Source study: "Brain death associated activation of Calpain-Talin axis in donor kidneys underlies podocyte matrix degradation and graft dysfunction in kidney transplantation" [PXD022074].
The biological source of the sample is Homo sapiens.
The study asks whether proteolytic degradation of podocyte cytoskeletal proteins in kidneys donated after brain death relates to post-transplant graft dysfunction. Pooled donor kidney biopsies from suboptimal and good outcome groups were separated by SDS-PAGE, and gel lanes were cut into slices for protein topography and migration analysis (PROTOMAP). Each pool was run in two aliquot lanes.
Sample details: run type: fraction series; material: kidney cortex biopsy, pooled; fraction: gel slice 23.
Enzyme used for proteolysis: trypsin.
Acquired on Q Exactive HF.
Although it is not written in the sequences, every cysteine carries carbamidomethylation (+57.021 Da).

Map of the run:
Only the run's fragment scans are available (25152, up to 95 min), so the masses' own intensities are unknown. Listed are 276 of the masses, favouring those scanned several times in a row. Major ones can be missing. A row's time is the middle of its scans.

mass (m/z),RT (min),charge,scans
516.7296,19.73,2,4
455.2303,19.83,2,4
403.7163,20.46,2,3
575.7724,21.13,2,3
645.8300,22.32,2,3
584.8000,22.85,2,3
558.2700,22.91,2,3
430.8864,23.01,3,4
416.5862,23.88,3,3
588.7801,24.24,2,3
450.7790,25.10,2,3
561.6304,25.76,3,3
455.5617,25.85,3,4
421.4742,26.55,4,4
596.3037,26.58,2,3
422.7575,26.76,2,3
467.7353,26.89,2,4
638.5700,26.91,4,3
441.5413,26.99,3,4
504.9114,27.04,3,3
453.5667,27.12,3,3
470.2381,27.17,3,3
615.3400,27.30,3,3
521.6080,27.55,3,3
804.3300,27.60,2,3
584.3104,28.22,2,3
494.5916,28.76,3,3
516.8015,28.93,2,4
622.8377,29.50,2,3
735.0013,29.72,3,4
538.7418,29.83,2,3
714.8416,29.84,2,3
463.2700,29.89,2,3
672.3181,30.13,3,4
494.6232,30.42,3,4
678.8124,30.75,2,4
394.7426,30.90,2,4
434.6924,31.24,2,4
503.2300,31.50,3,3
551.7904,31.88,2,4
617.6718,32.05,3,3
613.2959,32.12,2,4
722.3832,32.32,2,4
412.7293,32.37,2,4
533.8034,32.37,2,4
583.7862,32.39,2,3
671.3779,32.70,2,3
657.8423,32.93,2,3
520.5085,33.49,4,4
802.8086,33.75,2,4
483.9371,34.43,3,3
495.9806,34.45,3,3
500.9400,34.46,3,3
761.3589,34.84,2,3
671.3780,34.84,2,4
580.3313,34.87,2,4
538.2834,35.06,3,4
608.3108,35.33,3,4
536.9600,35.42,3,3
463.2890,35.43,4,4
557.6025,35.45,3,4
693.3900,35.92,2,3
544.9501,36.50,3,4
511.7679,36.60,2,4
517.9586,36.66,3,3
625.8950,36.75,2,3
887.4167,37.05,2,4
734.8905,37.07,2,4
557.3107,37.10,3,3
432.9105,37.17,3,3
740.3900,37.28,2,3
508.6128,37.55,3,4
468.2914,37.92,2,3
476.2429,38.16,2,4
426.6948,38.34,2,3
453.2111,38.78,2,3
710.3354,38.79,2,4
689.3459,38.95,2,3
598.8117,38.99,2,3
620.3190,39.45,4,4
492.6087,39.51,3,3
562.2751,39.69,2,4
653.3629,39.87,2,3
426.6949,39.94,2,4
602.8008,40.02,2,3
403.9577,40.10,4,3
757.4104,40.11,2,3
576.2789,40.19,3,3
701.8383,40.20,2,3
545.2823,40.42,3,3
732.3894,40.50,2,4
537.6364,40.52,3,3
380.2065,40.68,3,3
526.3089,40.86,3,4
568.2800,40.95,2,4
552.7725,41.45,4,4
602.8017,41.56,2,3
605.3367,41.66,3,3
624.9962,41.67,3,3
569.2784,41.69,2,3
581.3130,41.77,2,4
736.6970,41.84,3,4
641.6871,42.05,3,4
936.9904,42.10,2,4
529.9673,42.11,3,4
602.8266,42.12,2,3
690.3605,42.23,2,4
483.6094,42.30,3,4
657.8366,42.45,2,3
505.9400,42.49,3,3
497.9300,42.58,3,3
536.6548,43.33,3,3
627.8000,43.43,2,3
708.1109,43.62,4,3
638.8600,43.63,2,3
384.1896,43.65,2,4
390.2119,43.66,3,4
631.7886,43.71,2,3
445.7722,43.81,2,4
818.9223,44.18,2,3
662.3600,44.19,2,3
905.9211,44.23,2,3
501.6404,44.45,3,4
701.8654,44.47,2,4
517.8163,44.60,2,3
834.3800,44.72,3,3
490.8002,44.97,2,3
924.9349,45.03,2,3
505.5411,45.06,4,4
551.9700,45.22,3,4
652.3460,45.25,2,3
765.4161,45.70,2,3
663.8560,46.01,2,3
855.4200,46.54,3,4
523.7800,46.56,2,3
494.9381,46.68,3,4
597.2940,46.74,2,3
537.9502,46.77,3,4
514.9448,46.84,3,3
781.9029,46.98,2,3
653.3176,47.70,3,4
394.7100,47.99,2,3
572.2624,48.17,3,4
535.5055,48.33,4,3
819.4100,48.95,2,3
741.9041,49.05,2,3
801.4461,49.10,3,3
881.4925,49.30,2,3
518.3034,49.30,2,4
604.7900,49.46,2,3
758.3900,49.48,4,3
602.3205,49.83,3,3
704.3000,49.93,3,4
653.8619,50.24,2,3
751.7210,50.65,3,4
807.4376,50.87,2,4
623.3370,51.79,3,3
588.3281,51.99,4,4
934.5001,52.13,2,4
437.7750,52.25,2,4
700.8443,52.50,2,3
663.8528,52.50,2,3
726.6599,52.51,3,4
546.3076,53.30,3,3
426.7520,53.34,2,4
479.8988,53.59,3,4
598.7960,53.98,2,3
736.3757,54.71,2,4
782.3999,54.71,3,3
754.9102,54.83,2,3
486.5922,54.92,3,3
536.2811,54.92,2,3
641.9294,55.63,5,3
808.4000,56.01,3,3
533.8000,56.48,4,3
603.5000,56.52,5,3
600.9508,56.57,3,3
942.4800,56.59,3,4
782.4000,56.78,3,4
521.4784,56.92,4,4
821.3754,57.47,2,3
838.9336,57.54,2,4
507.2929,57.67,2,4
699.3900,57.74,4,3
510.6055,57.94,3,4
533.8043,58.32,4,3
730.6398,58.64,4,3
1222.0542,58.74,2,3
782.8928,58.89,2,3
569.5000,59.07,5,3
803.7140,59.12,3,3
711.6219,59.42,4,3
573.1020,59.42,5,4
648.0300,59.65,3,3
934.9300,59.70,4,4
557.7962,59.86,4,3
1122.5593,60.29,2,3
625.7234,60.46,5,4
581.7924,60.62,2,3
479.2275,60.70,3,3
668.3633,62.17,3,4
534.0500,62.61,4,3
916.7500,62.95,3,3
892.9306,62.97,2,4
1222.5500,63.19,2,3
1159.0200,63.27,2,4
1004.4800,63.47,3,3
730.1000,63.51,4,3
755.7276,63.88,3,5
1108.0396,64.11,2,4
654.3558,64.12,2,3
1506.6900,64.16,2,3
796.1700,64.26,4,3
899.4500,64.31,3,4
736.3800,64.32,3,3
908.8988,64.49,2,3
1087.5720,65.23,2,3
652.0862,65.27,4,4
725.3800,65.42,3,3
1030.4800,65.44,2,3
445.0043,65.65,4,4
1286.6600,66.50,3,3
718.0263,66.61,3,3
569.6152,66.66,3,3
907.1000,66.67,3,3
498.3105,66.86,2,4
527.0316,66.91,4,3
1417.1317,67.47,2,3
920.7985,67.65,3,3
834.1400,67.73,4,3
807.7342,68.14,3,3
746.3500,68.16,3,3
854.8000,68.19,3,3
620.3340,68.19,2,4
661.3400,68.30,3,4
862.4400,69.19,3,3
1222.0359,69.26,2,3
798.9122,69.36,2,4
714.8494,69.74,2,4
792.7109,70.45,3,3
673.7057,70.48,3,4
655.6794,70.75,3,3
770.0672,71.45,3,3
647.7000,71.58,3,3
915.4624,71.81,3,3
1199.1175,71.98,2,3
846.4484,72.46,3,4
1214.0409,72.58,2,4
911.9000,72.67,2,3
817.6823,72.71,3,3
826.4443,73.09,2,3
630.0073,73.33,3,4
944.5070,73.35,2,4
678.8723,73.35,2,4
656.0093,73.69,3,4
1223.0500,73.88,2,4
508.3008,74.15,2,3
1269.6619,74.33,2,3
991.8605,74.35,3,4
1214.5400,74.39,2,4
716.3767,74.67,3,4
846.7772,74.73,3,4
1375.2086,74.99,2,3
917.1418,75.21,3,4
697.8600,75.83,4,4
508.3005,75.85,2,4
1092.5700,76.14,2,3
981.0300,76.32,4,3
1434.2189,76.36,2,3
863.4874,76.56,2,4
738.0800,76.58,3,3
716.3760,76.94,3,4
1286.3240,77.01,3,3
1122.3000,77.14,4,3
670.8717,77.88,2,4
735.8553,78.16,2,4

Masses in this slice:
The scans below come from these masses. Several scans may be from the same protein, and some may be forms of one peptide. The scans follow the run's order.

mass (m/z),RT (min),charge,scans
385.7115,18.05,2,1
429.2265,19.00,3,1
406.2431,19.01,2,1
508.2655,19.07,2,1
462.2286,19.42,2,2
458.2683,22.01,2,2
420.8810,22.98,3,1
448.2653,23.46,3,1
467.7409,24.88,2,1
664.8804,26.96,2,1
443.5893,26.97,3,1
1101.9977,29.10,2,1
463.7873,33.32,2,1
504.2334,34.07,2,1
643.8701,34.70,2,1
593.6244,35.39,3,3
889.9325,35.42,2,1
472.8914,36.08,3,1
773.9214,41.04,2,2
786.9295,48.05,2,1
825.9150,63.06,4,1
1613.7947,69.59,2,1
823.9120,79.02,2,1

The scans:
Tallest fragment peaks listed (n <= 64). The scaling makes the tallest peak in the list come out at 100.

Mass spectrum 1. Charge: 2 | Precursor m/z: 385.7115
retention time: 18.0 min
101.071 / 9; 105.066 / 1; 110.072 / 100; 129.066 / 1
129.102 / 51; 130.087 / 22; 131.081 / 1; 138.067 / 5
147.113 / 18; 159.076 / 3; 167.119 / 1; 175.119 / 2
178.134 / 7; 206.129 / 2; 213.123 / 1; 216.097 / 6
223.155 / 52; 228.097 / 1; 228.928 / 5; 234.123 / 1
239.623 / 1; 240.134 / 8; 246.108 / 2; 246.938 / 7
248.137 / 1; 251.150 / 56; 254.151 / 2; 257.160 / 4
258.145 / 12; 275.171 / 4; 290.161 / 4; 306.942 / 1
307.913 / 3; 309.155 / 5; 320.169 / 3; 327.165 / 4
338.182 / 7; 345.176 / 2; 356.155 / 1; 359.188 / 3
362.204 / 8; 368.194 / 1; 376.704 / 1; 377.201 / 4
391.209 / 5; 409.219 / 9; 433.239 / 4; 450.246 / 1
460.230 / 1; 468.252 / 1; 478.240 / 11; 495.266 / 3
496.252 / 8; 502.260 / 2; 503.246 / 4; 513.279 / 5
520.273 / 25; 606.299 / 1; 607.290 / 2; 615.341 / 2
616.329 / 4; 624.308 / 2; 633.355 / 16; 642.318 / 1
Likeliest peptide: HLSASQK [99%]
Ion assignments: {"Q immonium": 101.071, "H immonium": 110.072, "y1-H2O": 129.102, "y1-NH3": 130.087, "int SA-CO": 131.081, "y1": 147.113, "int SA": 159.076, "int SQ": 216.097, "a2": 223.155, "int SAS-H2O": 228.097, "b5-H2O++": 239.623, "int SAS": 246.108, "b2": 251.150, "y2-H2O": 257.160, "y2-NH3": 258.145, "y2": 275.171, "b3-H2O": 320.169, "b3": 338.182, "y3-NH3": 345.176, "y3": 362.204, "precursor-H2O++": 376.704, "precursor-NH3++": 377.201, "b4-H2O": 391.209, "b4": 409.219, "y4": 433.239, "b5-H2O": 478.240, "b5": 496.252, "y5-H2O": 502.260, "y5-NH3": 503.246, "y5": 520.273, "b6-H2O": 606.299, "y6-H2O": 615.341, "y6-NH3": 616.329, "b6": 624.308, "y6": 633.355}

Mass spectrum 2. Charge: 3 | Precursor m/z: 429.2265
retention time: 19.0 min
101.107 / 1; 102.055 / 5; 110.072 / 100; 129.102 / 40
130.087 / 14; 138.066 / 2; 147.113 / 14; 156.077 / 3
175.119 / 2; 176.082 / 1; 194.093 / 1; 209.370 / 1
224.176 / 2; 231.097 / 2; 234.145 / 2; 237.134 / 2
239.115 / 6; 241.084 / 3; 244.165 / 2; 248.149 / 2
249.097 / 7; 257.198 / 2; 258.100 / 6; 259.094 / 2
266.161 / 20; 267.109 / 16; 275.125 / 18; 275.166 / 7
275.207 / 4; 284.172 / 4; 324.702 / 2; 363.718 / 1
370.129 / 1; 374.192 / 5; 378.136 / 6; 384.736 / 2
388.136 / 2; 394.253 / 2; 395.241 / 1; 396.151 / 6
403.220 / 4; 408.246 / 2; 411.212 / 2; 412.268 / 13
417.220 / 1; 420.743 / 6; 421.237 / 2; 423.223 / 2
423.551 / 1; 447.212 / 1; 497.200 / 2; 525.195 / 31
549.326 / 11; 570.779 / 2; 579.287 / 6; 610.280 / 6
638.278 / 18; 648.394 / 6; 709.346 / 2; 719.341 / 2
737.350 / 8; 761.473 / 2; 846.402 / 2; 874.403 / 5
Likeliest peptide: HEEEIVHHKK [99%]
Ion assignments: {"K immonium": 101.107, "E immonium": 102.055, "H immonium": 110.072, "y1-H2O": 129.102, "y1-NH3": 130.087, "y1": 147.113, "int EE-CO": 231.097, "int VH": 237.134, "a2": 239.115, "int EE-H2O": 241.084, "b2-H2O": 249.097, "y2-H2O": 257.198, "int EE": 259.094, "int HK": 266.161, "b2": 267.109, "int HH": 275.125, "y4++": 275.166, "y2": 275.207, "y5++": 324.702, "int VHH": 374.192, "int EEE": 388.136, "y3-NH3": 395.241, "b3": 396.151, "int HHK": 403.220, "y3": 412.268, "precursor-H2O+++": 423.223, "precursor-NH3+++": 423.551, "a4": 497.200, "b4": 525.195, "y4": 549.326, "a5": 610.280, "b5": 638.278, "y5": 648.394, "b6-H2O": 719.341, "b6": 737.350, "y6": 761.473, "b7": 874.403}

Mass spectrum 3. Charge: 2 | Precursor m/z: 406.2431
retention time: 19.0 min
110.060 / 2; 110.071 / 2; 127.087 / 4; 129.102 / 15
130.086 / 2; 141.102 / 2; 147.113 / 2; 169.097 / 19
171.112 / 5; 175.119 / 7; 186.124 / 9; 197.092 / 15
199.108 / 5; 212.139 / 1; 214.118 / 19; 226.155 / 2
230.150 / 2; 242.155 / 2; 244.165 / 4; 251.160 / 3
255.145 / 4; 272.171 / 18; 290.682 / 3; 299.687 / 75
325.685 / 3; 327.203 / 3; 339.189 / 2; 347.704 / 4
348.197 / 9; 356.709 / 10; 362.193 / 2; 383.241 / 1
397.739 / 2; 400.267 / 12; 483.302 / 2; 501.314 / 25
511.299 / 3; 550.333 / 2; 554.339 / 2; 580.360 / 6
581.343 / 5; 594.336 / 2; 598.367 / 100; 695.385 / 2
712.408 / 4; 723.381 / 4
Likeliest peptide: VNPTKPR [99%]
Ion assignments: {"int PT-CO": 171.112, "y1": 175.119, "a2": 186.124, "b2-NH3": 197.092, "int PT": 199.108, "int TK-H2O": 212.139, "b2": 214.118, "int KP": 226.155, "int TK": 230.150, "y4-H2O++": 242.155, "y4++": 251.160, "y2-NH3": 255.145, "y2": 272.171, "y5-H2O++": 290.682, "y5++": 299.687, "int PTK": 327.203, "y6-H2O++": 347.704, "y6-NH3++": 348.197, "y6++": 356.709, "y3-NH3": 383.241, "y3": 400.267, "y4-H2O": 483.302, "y4": 501.314, "y5-H2O": 580.360, "y5-NH3": 581.343, "y5": 598.367, "y6-NH3": 695.385, "y6": 712.408}

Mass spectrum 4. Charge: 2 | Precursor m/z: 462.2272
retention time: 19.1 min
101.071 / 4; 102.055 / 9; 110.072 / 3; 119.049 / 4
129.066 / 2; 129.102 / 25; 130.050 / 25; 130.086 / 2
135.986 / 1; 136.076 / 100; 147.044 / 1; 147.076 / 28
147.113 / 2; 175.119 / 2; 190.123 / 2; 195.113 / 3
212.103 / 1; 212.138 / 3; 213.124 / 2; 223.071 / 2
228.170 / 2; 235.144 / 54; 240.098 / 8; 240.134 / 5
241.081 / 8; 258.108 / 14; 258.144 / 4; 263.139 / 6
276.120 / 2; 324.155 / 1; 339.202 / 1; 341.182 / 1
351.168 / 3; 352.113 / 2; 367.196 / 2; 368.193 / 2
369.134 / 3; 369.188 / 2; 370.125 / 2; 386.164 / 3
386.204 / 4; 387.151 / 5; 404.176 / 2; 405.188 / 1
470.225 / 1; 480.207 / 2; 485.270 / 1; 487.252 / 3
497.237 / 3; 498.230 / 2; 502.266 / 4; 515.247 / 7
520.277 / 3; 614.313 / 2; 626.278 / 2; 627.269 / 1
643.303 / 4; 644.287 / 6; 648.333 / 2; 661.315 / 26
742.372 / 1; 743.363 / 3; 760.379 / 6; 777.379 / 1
Likeliest peptide: YVKEQEQ [98%]
Ion assignments: {"Q immonium": 101.071, "E immonium": 102.055, "y1-H2O": 129.066, "y1-NH3": 130.050, "Y immonium": 136.076, "y1": 147.076, "int VK": 228.170, "a2": 235.144, "int KE-H2O": 240.134, "y2-H2O": 258.108, "int KE": 258.144, "b2": 263.139, "y2": 276.120, "int KEQ-H2O": 368.193, "y3-H2O": 386.164, "int KEQ": 386.204, "y3-NH3": 387.151, "y3": 404.176, "int VKEQ": 485.270, "b4-H2O": 502.266, "int KEQE": 515.247, "b4": 520.277, "y5-H2O": 643.303, "y5-NH3": 644.287, "b5": 648.333, "y5": 661.315, "y6-H2O": 742.372, "y6-NH3": 743.363, "y6": 760.379, "b6": 777.379}

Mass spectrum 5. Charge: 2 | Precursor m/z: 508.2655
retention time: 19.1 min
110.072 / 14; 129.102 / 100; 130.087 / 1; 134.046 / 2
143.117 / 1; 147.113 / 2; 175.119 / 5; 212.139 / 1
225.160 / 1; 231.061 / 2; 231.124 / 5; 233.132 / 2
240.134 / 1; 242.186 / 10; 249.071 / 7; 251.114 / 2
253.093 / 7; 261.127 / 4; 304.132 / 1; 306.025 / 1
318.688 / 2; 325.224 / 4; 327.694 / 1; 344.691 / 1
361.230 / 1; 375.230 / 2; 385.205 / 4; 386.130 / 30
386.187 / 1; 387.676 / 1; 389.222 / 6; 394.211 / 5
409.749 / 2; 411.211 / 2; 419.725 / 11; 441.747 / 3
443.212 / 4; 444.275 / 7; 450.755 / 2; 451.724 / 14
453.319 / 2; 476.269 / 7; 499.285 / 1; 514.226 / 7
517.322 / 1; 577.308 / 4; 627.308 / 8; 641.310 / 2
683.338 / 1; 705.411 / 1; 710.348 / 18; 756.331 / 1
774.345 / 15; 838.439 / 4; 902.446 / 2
Likeliest peptide: IKM[+15.9949]LKHDD [99%]
Ion assignments: {"H immonium": 110.072, "y1": 134.046, "b2-NH3": 225.160, "y2-H2O": 231.061, "b2": 242.186, "y2": 249.071, "b3-CH4SO": 325.224, "a3": 361.230, "b6-H2O++": 375.230, "y3": 386.130, "y6++": 387.676, "b3": 389.222, "y7-CH4SO++": 419.725, "b7++": 441.747, "y7-NH3++": 443.212, "y7++": 451.724, "precursor-CH4SO++": 476.269, "y4": 514.226, "y5": 627.308, "y6-CH4SO": 710.348, "y6-H2O": 756.331, "y6": 774.345, "y7-CH4SO": 838.439, "y7": 902.446}

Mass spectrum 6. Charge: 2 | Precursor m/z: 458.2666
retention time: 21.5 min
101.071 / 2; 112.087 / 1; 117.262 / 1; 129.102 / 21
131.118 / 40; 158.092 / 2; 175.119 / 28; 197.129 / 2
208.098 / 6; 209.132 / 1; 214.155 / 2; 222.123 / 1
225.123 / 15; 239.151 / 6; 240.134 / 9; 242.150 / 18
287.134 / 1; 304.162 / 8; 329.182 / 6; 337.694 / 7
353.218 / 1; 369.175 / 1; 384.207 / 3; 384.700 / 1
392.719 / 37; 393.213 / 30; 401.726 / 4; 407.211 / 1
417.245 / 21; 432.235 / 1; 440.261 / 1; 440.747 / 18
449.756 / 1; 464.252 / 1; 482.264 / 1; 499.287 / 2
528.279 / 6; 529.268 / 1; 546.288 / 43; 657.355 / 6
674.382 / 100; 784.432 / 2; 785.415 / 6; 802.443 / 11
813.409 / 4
Likeliest peptide: LQKEIER [99%]
Ion assignments: {"Q immonium": 101.071, "R-NH3 immonium": 112.087, "y1-NH3": 158.092, "y1": 175.119, "a2": 214.155, "b2-NH3": 225.123, "b2": 242.150, "y2-NH3": 287.134, "y2": 304.162, "y5-NH3++": 329.182, "y5++": 337.694, "b3-NH3": 353.218, "y6-H2O++": 392.719, "y6-NH3++": 393.213, "y6++": 401.726, "y3": 417.245, "precursor-NH3++": 449.756, "b4-NH3": 482.264, "b4": 499.287, "y4-H2O": 528.279, "y4": 546.288, "y5-NH3": 657.355, "y5": 674.382, "y6-H2O": 784.432, "y6-NH3": 785.415, "y6": 802.443}

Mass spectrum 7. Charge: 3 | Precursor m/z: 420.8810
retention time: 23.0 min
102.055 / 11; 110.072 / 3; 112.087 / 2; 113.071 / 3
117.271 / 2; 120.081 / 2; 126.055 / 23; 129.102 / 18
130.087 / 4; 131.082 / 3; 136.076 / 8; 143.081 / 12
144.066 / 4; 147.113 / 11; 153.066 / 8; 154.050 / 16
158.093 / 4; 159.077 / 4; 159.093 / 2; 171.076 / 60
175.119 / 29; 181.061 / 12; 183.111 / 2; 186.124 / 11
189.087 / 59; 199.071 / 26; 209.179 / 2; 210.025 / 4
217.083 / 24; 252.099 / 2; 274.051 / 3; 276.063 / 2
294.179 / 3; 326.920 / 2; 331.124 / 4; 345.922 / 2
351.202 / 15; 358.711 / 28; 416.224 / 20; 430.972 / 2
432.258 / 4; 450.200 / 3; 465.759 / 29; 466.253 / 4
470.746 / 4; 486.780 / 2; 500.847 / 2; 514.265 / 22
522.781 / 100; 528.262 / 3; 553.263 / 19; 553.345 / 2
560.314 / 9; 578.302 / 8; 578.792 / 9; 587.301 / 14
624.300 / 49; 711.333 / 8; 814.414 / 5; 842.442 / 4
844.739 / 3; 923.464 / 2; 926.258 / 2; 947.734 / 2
Likeliest peptide: SENVDRGAGSIR [99%]
Ion assignments: {"E immonium": 102.055, "R-NH3 immonium": 112.087, "y1-NH3": 158.093, "y1": 175.119, "a2": 189.087, "b2-H2O": 199.071, "b2": 217.083, "b3": 331.124, "y7++": 358.711, "y8++": 416.224, "y4": 432.258, "y9++": 465.759, "y10-NH3++": 514.265, "y10++": 522.781, "y6": 560.314, "y11-H2O++": 578.302, "y11-NH3++": 578.792, "y11++": 587.301, "y8-NH3": 814.414}

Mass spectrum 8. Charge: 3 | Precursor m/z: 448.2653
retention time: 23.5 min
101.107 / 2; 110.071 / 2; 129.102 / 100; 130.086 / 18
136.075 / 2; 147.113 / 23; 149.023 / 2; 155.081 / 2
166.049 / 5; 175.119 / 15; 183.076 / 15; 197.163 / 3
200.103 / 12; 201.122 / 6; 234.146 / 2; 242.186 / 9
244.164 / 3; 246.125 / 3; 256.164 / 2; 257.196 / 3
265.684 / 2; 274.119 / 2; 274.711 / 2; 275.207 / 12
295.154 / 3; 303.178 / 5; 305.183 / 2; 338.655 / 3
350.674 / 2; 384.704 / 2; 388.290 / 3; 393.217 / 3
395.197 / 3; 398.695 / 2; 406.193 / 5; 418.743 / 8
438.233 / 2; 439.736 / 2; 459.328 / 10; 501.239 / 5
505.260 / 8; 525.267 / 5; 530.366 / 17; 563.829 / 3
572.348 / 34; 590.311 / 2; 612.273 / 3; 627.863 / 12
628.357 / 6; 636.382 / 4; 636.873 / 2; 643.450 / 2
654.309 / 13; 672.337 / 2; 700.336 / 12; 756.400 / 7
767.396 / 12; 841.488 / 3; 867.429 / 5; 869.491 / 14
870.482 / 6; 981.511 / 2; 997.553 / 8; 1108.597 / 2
Likeliest peptide: AQSREQLAALKK [99%]
Ion assignments: {"K immonium": 101.107, "y1-H2O": 129.102, "y1-NH3": 130.086, "y1": 147.113, "b2-NH3": 183.076, "b2": 200.103, "int LAA": 256.164, "y2-H2O": 257.196, "y5++": 265.684, "y2": 275.207, "b6++": 350.674, "y3": 388.290, "y4": 459.328, "int QSRE": 501.239, "y5": 530.366, "y10-NH3++": 563.829, "y10++": 572.348, "y11-NH3++": 627.863, "y6": 643.450, "a6": 672.337, "b6": 700.336, "b8-NH3": 867.429}

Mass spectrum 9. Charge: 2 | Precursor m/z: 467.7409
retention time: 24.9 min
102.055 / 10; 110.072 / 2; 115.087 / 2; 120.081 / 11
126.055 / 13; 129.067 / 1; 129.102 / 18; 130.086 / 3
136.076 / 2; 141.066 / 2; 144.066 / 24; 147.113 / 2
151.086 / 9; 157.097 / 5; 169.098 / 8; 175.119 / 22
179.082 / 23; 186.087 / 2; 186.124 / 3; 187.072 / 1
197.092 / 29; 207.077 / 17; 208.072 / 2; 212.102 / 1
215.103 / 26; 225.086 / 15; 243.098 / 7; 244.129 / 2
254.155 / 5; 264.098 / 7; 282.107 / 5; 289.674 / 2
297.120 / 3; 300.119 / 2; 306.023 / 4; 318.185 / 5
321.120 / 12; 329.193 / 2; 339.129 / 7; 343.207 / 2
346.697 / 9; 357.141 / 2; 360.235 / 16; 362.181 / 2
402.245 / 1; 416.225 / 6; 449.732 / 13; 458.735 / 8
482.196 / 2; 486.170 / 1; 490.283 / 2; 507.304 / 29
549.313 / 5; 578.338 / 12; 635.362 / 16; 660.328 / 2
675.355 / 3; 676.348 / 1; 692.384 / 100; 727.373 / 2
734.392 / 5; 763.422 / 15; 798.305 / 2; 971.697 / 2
Likeliest peptide: [+42.0106]-EAGGAFGKR [85%]
Ion assignments: {"E immonium": 102.055, "F immonium": 120.081, "int AG": 129.067, "a1": 144.066, "y1": 175.119, "int AGG": 186.087, "int GK": 186.124, "a2": 215.103, "b2-H2O": 225.086, "b2": 243.098, "y4++": 254.155, "b3-H2O": 282.107, "y5++": 289.674, "b3": 300.119, "y6++": 318.185, "b4-H2O": 339.129, "y3-NH3": 343.207, "y7++": 346.697, "b4": 357.141, "y3": 360.235, "precursor-H2O++": 458.735, "y4": 507.304, "y5": 578.338, "y6": 635.362, "y7-NH3": 675.355, "y7": 692.384, "y8": 763.422}

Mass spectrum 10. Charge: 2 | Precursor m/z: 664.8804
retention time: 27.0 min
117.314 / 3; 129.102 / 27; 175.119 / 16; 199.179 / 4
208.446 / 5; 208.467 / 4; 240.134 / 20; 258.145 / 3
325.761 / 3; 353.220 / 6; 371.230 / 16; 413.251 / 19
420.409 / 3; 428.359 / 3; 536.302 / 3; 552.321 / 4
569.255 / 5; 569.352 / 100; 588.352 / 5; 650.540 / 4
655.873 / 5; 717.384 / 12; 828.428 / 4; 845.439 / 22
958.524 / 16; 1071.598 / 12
Likeliest peptide: EKLIQEGKLDR [99%]
Ion assignments: {"y1": 175.119, "b2-H2O": 240.134, "b2": 258.145, "b3-H2O": 353.220, "b3": 371.230, "y9++": 536.302, "y5": 588.352, "precursor-H2O++": 655.873, "y6": 717.384, "y7-NH3": 828.428, "y7": 845.439, "y8": 958.524, "y9": 1071.598}

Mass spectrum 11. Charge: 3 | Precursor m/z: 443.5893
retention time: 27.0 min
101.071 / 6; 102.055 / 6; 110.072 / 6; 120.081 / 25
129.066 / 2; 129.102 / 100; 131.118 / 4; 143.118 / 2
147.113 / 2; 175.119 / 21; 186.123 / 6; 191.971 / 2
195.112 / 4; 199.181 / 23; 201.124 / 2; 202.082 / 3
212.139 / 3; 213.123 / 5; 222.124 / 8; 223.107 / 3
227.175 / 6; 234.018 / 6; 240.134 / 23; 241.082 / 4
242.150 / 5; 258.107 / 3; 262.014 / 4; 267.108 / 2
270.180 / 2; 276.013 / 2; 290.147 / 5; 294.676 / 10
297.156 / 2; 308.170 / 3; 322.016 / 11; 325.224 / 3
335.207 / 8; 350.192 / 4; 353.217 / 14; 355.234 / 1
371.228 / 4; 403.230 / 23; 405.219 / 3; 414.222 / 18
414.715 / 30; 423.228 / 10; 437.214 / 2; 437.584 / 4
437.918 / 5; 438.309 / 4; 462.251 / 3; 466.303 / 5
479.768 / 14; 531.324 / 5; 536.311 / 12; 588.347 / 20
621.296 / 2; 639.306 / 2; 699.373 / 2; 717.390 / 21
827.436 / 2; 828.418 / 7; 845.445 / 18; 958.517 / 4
The same neutral mass as scan 10, at another charge and at about the same time. Shared peaks include scan 10's b3, y1, y5, y6, y7 and y9++.
Likeliest peptide: EKLIQEGKLDR [99%]
Ion assignments: {"Q immonium": 101.071, "a1": 102.055, "y1": 175.119, "int GK": 186.123, "int LI-CO": 199.181, "int LI": 227.175, "b2-H2O": 240.134, "int IQ": 242.150, "int QE": 258.107, "y2": 290.147, "y5++": 294.676, "y6-H2O++": 350.192, "b3-H2O": 353.217, "int LIQ": 355.234, "b3": 371.228, "y3": 403.230, "y7-H2O++": 414.222, "y7-NH3++": 414.715, "y7++": 423.228, "precursor-H2O+++": 437.584, "precursor-NH3+++": 437.918, "b4-H2O": 466.303, "y8++": 479.768, "y4": 531.324, "y9++": 536.311, "y5": 588.347, "y6-H2O": 699.373, "y6": 717.390, "y7-H2O": 827.436, "y7-NH3": 828.418, "y7": 845.445}

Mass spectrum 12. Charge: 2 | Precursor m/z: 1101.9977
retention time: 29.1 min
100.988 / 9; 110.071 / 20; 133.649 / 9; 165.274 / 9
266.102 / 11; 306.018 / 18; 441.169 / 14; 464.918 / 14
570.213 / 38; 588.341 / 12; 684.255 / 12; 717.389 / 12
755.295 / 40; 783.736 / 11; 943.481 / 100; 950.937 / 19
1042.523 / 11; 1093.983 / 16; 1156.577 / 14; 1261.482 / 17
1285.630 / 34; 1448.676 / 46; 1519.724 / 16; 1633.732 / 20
Likeliest peptide: SSEHENAYENVPEEEGKVR [99%]
Ion assignments: {"H immonium": 110.071, "b4": 441.169, "b5": 570.213, "y5": 588.341, "b6": 684.255, "y6": 717.389, "b7": 755.295, "y8": 943.481, "y10": 1156.577, "y11": 1285.630, "y12": 1448.676, "y13": 1519.724}

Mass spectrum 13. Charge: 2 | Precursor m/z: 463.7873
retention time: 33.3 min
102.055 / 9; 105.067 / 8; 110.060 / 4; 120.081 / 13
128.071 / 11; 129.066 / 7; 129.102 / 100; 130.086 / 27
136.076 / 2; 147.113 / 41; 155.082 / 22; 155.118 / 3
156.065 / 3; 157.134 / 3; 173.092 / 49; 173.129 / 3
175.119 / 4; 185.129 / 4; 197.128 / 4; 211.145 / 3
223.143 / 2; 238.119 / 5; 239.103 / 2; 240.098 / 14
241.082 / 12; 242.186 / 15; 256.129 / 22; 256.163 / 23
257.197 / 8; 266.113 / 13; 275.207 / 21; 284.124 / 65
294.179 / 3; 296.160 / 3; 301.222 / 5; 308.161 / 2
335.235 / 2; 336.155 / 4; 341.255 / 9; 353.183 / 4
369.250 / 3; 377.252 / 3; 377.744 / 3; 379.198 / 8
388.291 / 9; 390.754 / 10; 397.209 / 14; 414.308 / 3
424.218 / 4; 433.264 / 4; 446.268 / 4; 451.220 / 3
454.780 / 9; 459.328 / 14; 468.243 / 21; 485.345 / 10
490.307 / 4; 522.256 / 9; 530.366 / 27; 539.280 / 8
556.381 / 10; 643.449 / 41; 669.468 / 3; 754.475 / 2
Against scan 8, the neutral mass is about 416.21 Da lighter. Recurring here: scan 8's y1, y2, y3, y4, y5 and y6. Shifted by that mass: that scan's b6 to 284.124 (b2 here).
Likeliest peptide: [+26.0157]-EQLAALKK [90%]
Ion assignments: {"E immonium": 102.055, "a1": 128.071, "y1-H2O": 129.102, "y1-NH3": 130.086, "y1": 147.113, "b1": 156.065, "int LA-CO": 157.134, "int LA": 185.129, "int LK": 242.186, "a2": 256.129, "int LAA": 256.163, "y2-H2O": 257.197, "b2-H2O": 266.113, "y2": 275.207, "b2": 284.124, "int LAAL": 369.250, "y7-NH3++": 377.744, "b3-H2O": 379.198, "y3": 388.291, "b3": 397.209, "b4-NH3": 451.220, "precursor-H2O++": 454.780, "y4": 459.328, "b4": 468.243, "b5-NH3": 522.256, "y5": 530.366, "b5": 539.280, "y6": 643.449, "y7-NH3": 754.475}

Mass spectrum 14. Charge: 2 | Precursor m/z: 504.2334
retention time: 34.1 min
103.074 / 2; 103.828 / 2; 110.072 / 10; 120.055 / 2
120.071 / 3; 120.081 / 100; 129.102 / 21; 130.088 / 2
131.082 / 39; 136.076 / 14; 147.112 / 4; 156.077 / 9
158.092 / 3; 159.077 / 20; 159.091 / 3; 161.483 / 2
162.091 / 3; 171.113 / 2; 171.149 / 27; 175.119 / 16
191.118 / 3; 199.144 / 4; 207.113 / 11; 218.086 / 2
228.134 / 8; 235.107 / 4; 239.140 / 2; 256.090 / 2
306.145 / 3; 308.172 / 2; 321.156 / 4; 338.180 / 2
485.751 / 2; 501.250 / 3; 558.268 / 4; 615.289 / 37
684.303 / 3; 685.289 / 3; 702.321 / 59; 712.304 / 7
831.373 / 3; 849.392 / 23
Likeliest peptide: SAFSGGYYR [99%]
Ion assignments: {"F immonium": 120.081, "a2": 131.082, "Y immonium": 136.076, "y1-NH3": 158.092, "b2": 159.077, "y1": 175.119, "int FS-CO": 207.113, "int FS": 235.107, "b3": 306.145, "y2-NH3": 321.156, "y2": 338.180, "y3": 501.250, "y4": 558.268, "y5": 615.289, "y6-H2O": 684.303, "y6-NH3": 685.289, "y6": 702.321, "y7-H2O": 831.373, "y7": 849.392}

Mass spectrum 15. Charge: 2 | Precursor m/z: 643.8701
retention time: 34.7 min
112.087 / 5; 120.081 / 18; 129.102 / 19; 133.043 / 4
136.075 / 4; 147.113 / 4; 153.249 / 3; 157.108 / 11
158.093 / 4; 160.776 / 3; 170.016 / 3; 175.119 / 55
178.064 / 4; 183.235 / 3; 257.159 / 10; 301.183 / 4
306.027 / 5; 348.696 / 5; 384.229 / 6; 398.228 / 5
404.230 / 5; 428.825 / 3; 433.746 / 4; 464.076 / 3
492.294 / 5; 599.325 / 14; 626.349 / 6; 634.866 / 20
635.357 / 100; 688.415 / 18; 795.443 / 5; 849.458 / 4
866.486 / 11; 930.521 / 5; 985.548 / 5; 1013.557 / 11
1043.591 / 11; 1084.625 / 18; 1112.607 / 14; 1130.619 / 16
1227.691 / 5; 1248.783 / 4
Likeliest peptide: RSINQPVAFVR [99%]
Ion assignments: {"R-NH3 immonium": 112.087, "F immonium": 120.081, "y1-H2O": 157.108, "y1-NH3": 158.093, "y1": 175.119, "y2-NH3": 257.159, "b6++": 348.696, "b7++": 398.228, "y3-NH3": 404.230, "b8++": 433.746, "y4": 492.294, "b5": 599.325, "precursor-H2O++": 634.866, "precursor-NH3++": 635.357, "y6": 688.415, "b7": 795.443, "b8-NH3": 849.458, "b8": 866.486, "y8": 930.521, "b9": 1013.557, "y9": 1043.591, "a10": 1084.625, "b10": 1112.607, "y10": 1130.619}

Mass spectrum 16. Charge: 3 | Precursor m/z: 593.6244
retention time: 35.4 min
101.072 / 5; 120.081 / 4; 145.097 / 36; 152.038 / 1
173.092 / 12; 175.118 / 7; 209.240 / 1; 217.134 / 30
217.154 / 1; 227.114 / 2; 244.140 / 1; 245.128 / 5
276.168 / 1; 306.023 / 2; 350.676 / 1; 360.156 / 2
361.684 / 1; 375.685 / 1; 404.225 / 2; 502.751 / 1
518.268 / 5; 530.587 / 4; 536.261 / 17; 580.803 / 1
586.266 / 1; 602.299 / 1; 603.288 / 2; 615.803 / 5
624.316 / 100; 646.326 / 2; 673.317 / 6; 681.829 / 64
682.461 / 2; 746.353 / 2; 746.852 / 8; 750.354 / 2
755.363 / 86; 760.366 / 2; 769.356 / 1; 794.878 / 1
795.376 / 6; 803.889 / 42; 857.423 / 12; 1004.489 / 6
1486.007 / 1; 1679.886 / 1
Likeliest peptide: TAPFDSRFPNQNQTR [99%]
Ion assignments: {"Q immonium": 101.072, "F immonium": 120.081, "a2": 145.097, "b2": 173.092, "y1": 175.118, "int PF-CO": 217.134, "int SR": 244.140, "int PF": 245.128, "y2": 276.168, "int PFD": 360.156, "y3": 404.225, "y8++": 502.751, "y4": 518.268, "y13+++": 536.261, "y9++": 580.803, "int PFDSR": 603.288, "y10-NH3++": 615.803, "y10++": 624.316, "y5": 646.326, "y11-NH3++": 673.317, "y11++": 681.829, "y12-H2O++": 746.353, "y12-NH3++": 746.852, "int PFDSRF": 750.354, "y12++": 755.363, "y6": 760.366, "y13-H2O++": 794.878, "y13-NH3++": 795.376, "y13++": 803.889, "y7": 857.423, "y8": 1004.489}

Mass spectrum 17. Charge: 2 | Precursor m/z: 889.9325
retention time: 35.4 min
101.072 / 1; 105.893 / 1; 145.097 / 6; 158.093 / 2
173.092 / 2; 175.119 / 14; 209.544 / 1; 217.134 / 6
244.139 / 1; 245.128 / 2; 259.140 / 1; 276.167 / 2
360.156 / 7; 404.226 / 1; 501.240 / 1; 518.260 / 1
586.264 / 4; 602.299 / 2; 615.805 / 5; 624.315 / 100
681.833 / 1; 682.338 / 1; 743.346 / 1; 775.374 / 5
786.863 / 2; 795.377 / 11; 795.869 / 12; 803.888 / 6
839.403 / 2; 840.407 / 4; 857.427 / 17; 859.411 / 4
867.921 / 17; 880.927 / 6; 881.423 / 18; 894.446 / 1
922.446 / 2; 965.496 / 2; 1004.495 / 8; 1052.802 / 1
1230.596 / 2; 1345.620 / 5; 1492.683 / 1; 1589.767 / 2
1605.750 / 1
Same neutral mass as scan 16, in a different charge state and at about the same time. Recurring here: that scan's y2, y3, y4, y7, y8, y10++, y11++ and y13++.
Likeliest peptide: TAPFDSRFPNQNQTR [99%]
Ion assignments: {"Q immonium": 101.072, "a2": 145.097, "y1-NH3": 158.093, "b2": 173.092, "y1": 175.119, "int PF-CO": 217.134, "int SR": 244.139, "int PF": 245.128, "y2-NH3": 259.140, "y2": 276.167, "int PFD": 360.156, "y3": 404.226, "y4-NH3": 501.240, "y4": 518.260, "y10-NH3++": 615.805, "y10++": 624.315, "y11++": 681.833, "y11++ iso1": 682.338, "y6-NH3": 743.346, "b7": 775.374, "y13-NH3++": 795.377, "y13++": 803.888, "y14++": 839.403, "y7-NH3": 840.407, "y7": 857.427, "precursor-H2O++": 880.927, "precursor-NH3++": 881.423, "a8": 894.446, "b8": 922.446, "y8": 1004.495, "y10-NH3": 1230.596, "y11-NH3": 1345.620, "y12-NH3": 1492.683, "y13-NH3": 1589.767}

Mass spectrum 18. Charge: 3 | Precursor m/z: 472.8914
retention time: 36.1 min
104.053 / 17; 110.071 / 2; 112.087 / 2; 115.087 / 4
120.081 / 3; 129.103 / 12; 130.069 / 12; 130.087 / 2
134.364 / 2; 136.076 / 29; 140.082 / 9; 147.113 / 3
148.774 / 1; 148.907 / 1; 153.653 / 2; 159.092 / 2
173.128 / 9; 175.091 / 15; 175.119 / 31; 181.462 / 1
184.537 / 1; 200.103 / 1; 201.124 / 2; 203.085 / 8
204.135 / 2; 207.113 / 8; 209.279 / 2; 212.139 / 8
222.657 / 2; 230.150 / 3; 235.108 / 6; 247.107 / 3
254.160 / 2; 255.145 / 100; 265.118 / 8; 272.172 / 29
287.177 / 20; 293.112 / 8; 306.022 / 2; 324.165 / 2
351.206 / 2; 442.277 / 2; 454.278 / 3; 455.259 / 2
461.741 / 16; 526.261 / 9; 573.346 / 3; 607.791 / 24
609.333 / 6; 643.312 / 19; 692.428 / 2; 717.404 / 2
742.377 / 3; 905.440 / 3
Likeliest peptide: MAYEYADERLR [99%]
Ion assignments: {"M immonium": 104.053, "R-NH3 immonium": 112.087, "Y immonium": 136.076, "a2": 175.091, "y1": 175.119, "b2": 203.085, "int AY-CO": 207.113, "y3++": 222.657, "int AY": 235.108, "int YE-CO": 265.118, "y4++": 287.177, "int YE": 293.112, "y7++": 461.741, "y8++": 526.261, "y4": 573.346, "y9++": 607.791, "y10++": 643.312, "y6-NH3": 742.377, "y7-NH3": 905.440}

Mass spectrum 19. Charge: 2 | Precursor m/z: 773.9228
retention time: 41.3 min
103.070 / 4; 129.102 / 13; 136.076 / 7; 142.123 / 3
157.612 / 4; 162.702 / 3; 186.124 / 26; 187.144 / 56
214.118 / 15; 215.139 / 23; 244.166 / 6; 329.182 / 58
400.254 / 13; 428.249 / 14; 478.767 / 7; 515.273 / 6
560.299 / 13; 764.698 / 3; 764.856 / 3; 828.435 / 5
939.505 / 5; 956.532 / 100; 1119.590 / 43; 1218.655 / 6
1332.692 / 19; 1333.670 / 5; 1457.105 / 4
Likeliest peptide: TINVYPNFRPTPK [90%]
Ion assignments: {"y1-H2O": 129.102, "Y immonium": 136.076, "int NV-CO": 186.124, "a2": 187.144, "int NV": 214.118, "b2": 215.139, "y2": 244.166, "b3": 329.182, "a4": 400.254, "b4": 428.249, "y8++": 478.767, "int PNFR": 515.273, "y9++": 560.299, "y8-NH3": 939.505, "y8": 956.532, "y9": 1119.590, "y10": 1218.655, "y11": 1332.692}

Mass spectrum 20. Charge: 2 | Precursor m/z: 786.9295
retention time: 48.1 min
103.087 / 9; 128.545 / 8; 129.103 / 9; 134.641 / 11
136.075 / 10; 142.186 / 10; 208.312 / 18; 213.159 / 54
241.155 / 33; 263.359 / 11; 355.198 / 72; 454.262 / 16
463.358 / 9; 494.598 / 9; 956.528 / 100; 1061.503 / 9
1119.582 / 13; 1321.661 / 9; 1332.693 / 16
Likeliest peptide: [+26.0157]-TINVYPNFRPTPK [30%]
Ion assignments: {"y1-H2O": 129.103, "Y immonium": 136.075, "a2": 213.159, "b2": 241.155, "b3": 355.198, "b4": 454.262, "y8": 956.528, "y9": 1119.582, "y11": 1332.693}

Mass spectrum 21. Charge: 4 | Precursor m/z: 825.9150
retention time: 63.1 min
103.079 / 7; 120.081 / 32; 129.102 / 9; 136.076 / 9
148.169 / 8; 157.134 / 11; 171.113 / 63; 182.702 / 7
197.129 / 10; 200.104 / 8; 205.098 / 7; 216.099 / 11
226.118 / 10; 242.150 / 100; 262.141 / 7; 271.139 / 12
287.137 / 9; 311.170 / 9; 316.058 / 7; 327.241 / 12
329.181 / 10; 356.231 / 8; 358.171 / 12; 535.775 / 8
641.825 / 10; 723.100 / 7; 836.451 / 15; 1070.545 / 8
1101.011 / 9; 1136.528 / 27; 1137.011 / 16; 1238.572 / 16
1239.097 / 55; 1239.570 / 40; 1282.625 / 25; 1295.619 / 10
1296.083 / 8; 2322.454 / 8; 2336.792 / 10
Likeliest peptide: LGALSGAAALGFASYGAHGAQFPDAYGKELFDK [90%]
Ion assignments: {"F immonium": 120.081, "y1-H2O": 129.102, "Y immonium": 136.076, "b2": 171.113, "int AQ": 200.104, "int GF": 205.098, "int SGA": 216.099, "b3": 242.150, "y2": 262.141, "int GAAA": 271.139, "int GALS": 329.181, "y9++": 535.775, "y11++": 641.825, "y7": 836.451, "y9": 1070.545, "y20++": 1101.011, "y21++": 1136.528, "y23++": 1238.572, "y11": 1282.625}

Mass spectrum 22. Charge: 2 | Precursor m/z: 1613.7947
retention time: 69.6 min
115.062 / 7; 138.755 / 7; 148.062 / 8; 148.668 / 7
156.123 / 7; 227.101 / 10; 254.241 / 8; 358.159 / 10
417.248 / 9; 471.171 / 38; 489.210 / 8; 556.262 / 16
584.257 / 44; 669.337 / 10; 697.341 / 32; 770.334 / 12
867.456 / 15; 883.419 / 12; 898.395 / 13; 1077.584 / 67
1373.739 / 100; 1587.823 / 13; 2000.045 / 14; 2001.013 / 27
Likeliest peptide: IPEDEIWQSEPESVDVPAQPITTTFLER [90%]
Ion assignments: {"int PE": 227.101, "int DEI": 358.159, "y3": 417.248, "int PEDE": 471.171, "a5": 556.262, "b5": 584.257, "b6": 697.341, "int PEDEIW": 770.334, "y7": 867.456, "b7": 883.419, "y9": 1077.584, "y12": 1373.739, "y14": 1587.823, "y18": 2000.045}

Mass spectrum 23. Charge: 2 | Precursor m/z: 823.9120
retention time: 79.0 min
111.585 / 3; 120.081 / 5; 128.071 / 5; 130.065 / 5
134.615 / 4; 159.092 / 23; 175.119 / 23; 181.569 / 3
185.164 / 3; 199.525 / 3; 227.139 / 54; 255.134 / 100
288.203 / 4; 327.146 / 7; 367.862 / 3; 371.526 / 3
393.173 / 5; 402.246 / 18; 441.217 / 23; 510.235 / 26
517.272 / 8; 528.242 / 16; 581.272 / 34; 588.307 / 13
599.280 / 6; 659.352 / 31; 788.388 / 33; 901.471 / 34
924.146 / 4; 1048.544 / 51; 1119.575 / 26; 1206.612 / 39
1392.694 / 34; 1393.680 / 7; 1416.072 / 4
Likeliest peptide: [+26.0157]-VEWSAFLEAADNLR [85%]
Ion assignments: {"F immonium": 120.081, "W immonium": 159.092, "y1": 175.119, "a2": 227.139, "b2": 255.134, "y2": 288.203, "y3": 402.246, "b3": 441.217, "b4-H2O": 510.235, "y4": 517.272, "b4": 528.242, "b5-H2O": 581.272, "y5": 588.307, "b5": 599.280, "y6": 659.352, "y7": 788.388, "y8": 901.471, "y9": 1048.544, "y10": 1119.575, "y11": 1206.612, "y12": 1392.694}

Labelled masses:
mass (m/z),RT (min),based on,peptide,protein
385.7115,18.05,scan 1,HLSASQK,COX4I1
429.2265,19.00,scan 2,HEEEIVHHKK,ATP5IF1
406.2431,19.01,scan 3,VNPTKPR,SELENOH
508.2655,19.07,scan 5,IKM[+15.9949]LKHDD,ATP5IF1
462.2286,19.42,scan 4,YVKEQEQ,MICOS10
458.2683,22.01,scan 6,LQKEIER,ATP5IF1 (or a close relative)
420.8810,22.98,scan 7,SENVDRGAGSIR,ATP5IF1
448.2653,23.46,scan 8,AQSREQLAALKK,ATP5IF1
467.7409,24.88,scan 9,[+42.0106]-EAGGAFGKR,ATP5IF1
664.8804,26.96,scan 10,EKLIQEGKLDR,NDUFB4
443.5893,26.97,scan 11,EKLIQEGKLDR,NDUFB4
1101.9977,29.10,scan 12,SSEHENAYENVPEEEGKVR,PDZK1IP1
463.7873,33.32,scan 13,[+26.0157]-EQLAALKK,ATP5IF1
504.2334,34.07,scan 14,SAFSGGYYR,DNAJC19
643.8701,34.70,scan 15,RSINQPVAFVR,SLIRP
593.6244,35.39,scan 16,TAPFDSRFPNQNQTR,COX6B1
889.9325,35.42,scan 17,TAPFDSRFPNQNQTR,COX6B1
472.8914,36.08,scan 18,MAYEYADERLR,MRPS14
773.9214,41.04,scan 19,TINVYPNFRPTPK,NDUFB4
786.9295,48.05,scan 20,[+26.0157]-TINVYPNFRPTPK (only a guess),"NDUFB4, if the peptide is right"
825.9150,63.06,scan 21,LGALSGAAALGFASYGAHGAQFPDAYGKELFDK,TMEM256
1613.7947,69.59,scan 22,IPEDEIWQSEPESVDVPAQPITTTFLER,MAOB
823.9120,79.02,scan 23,[+26.0157]-VEWSAFLEAADNLR,TRMT112

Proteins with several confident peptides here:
- Scans 2, 5, 6, 7, 8, 9 and 13: 7 peptides of ATPase inhibitor, mitochondrial (ATP5IF1, Q9UII2). These scans cover residues 30-50, 61-72, 74-83, 88-94 and 99-106 of its 106 residues. 1 of the peptides could also come from a close relative.
- Scans 10, 11 and 19: 2 peptides of NADH dehydrogenase [ubiquinone] 1 beta subcomplex subunit 4 (NDUFB4, O95168). These scans cover residues 73-85 and 113-123 of its 129 residues. Scan 20 may belong here too.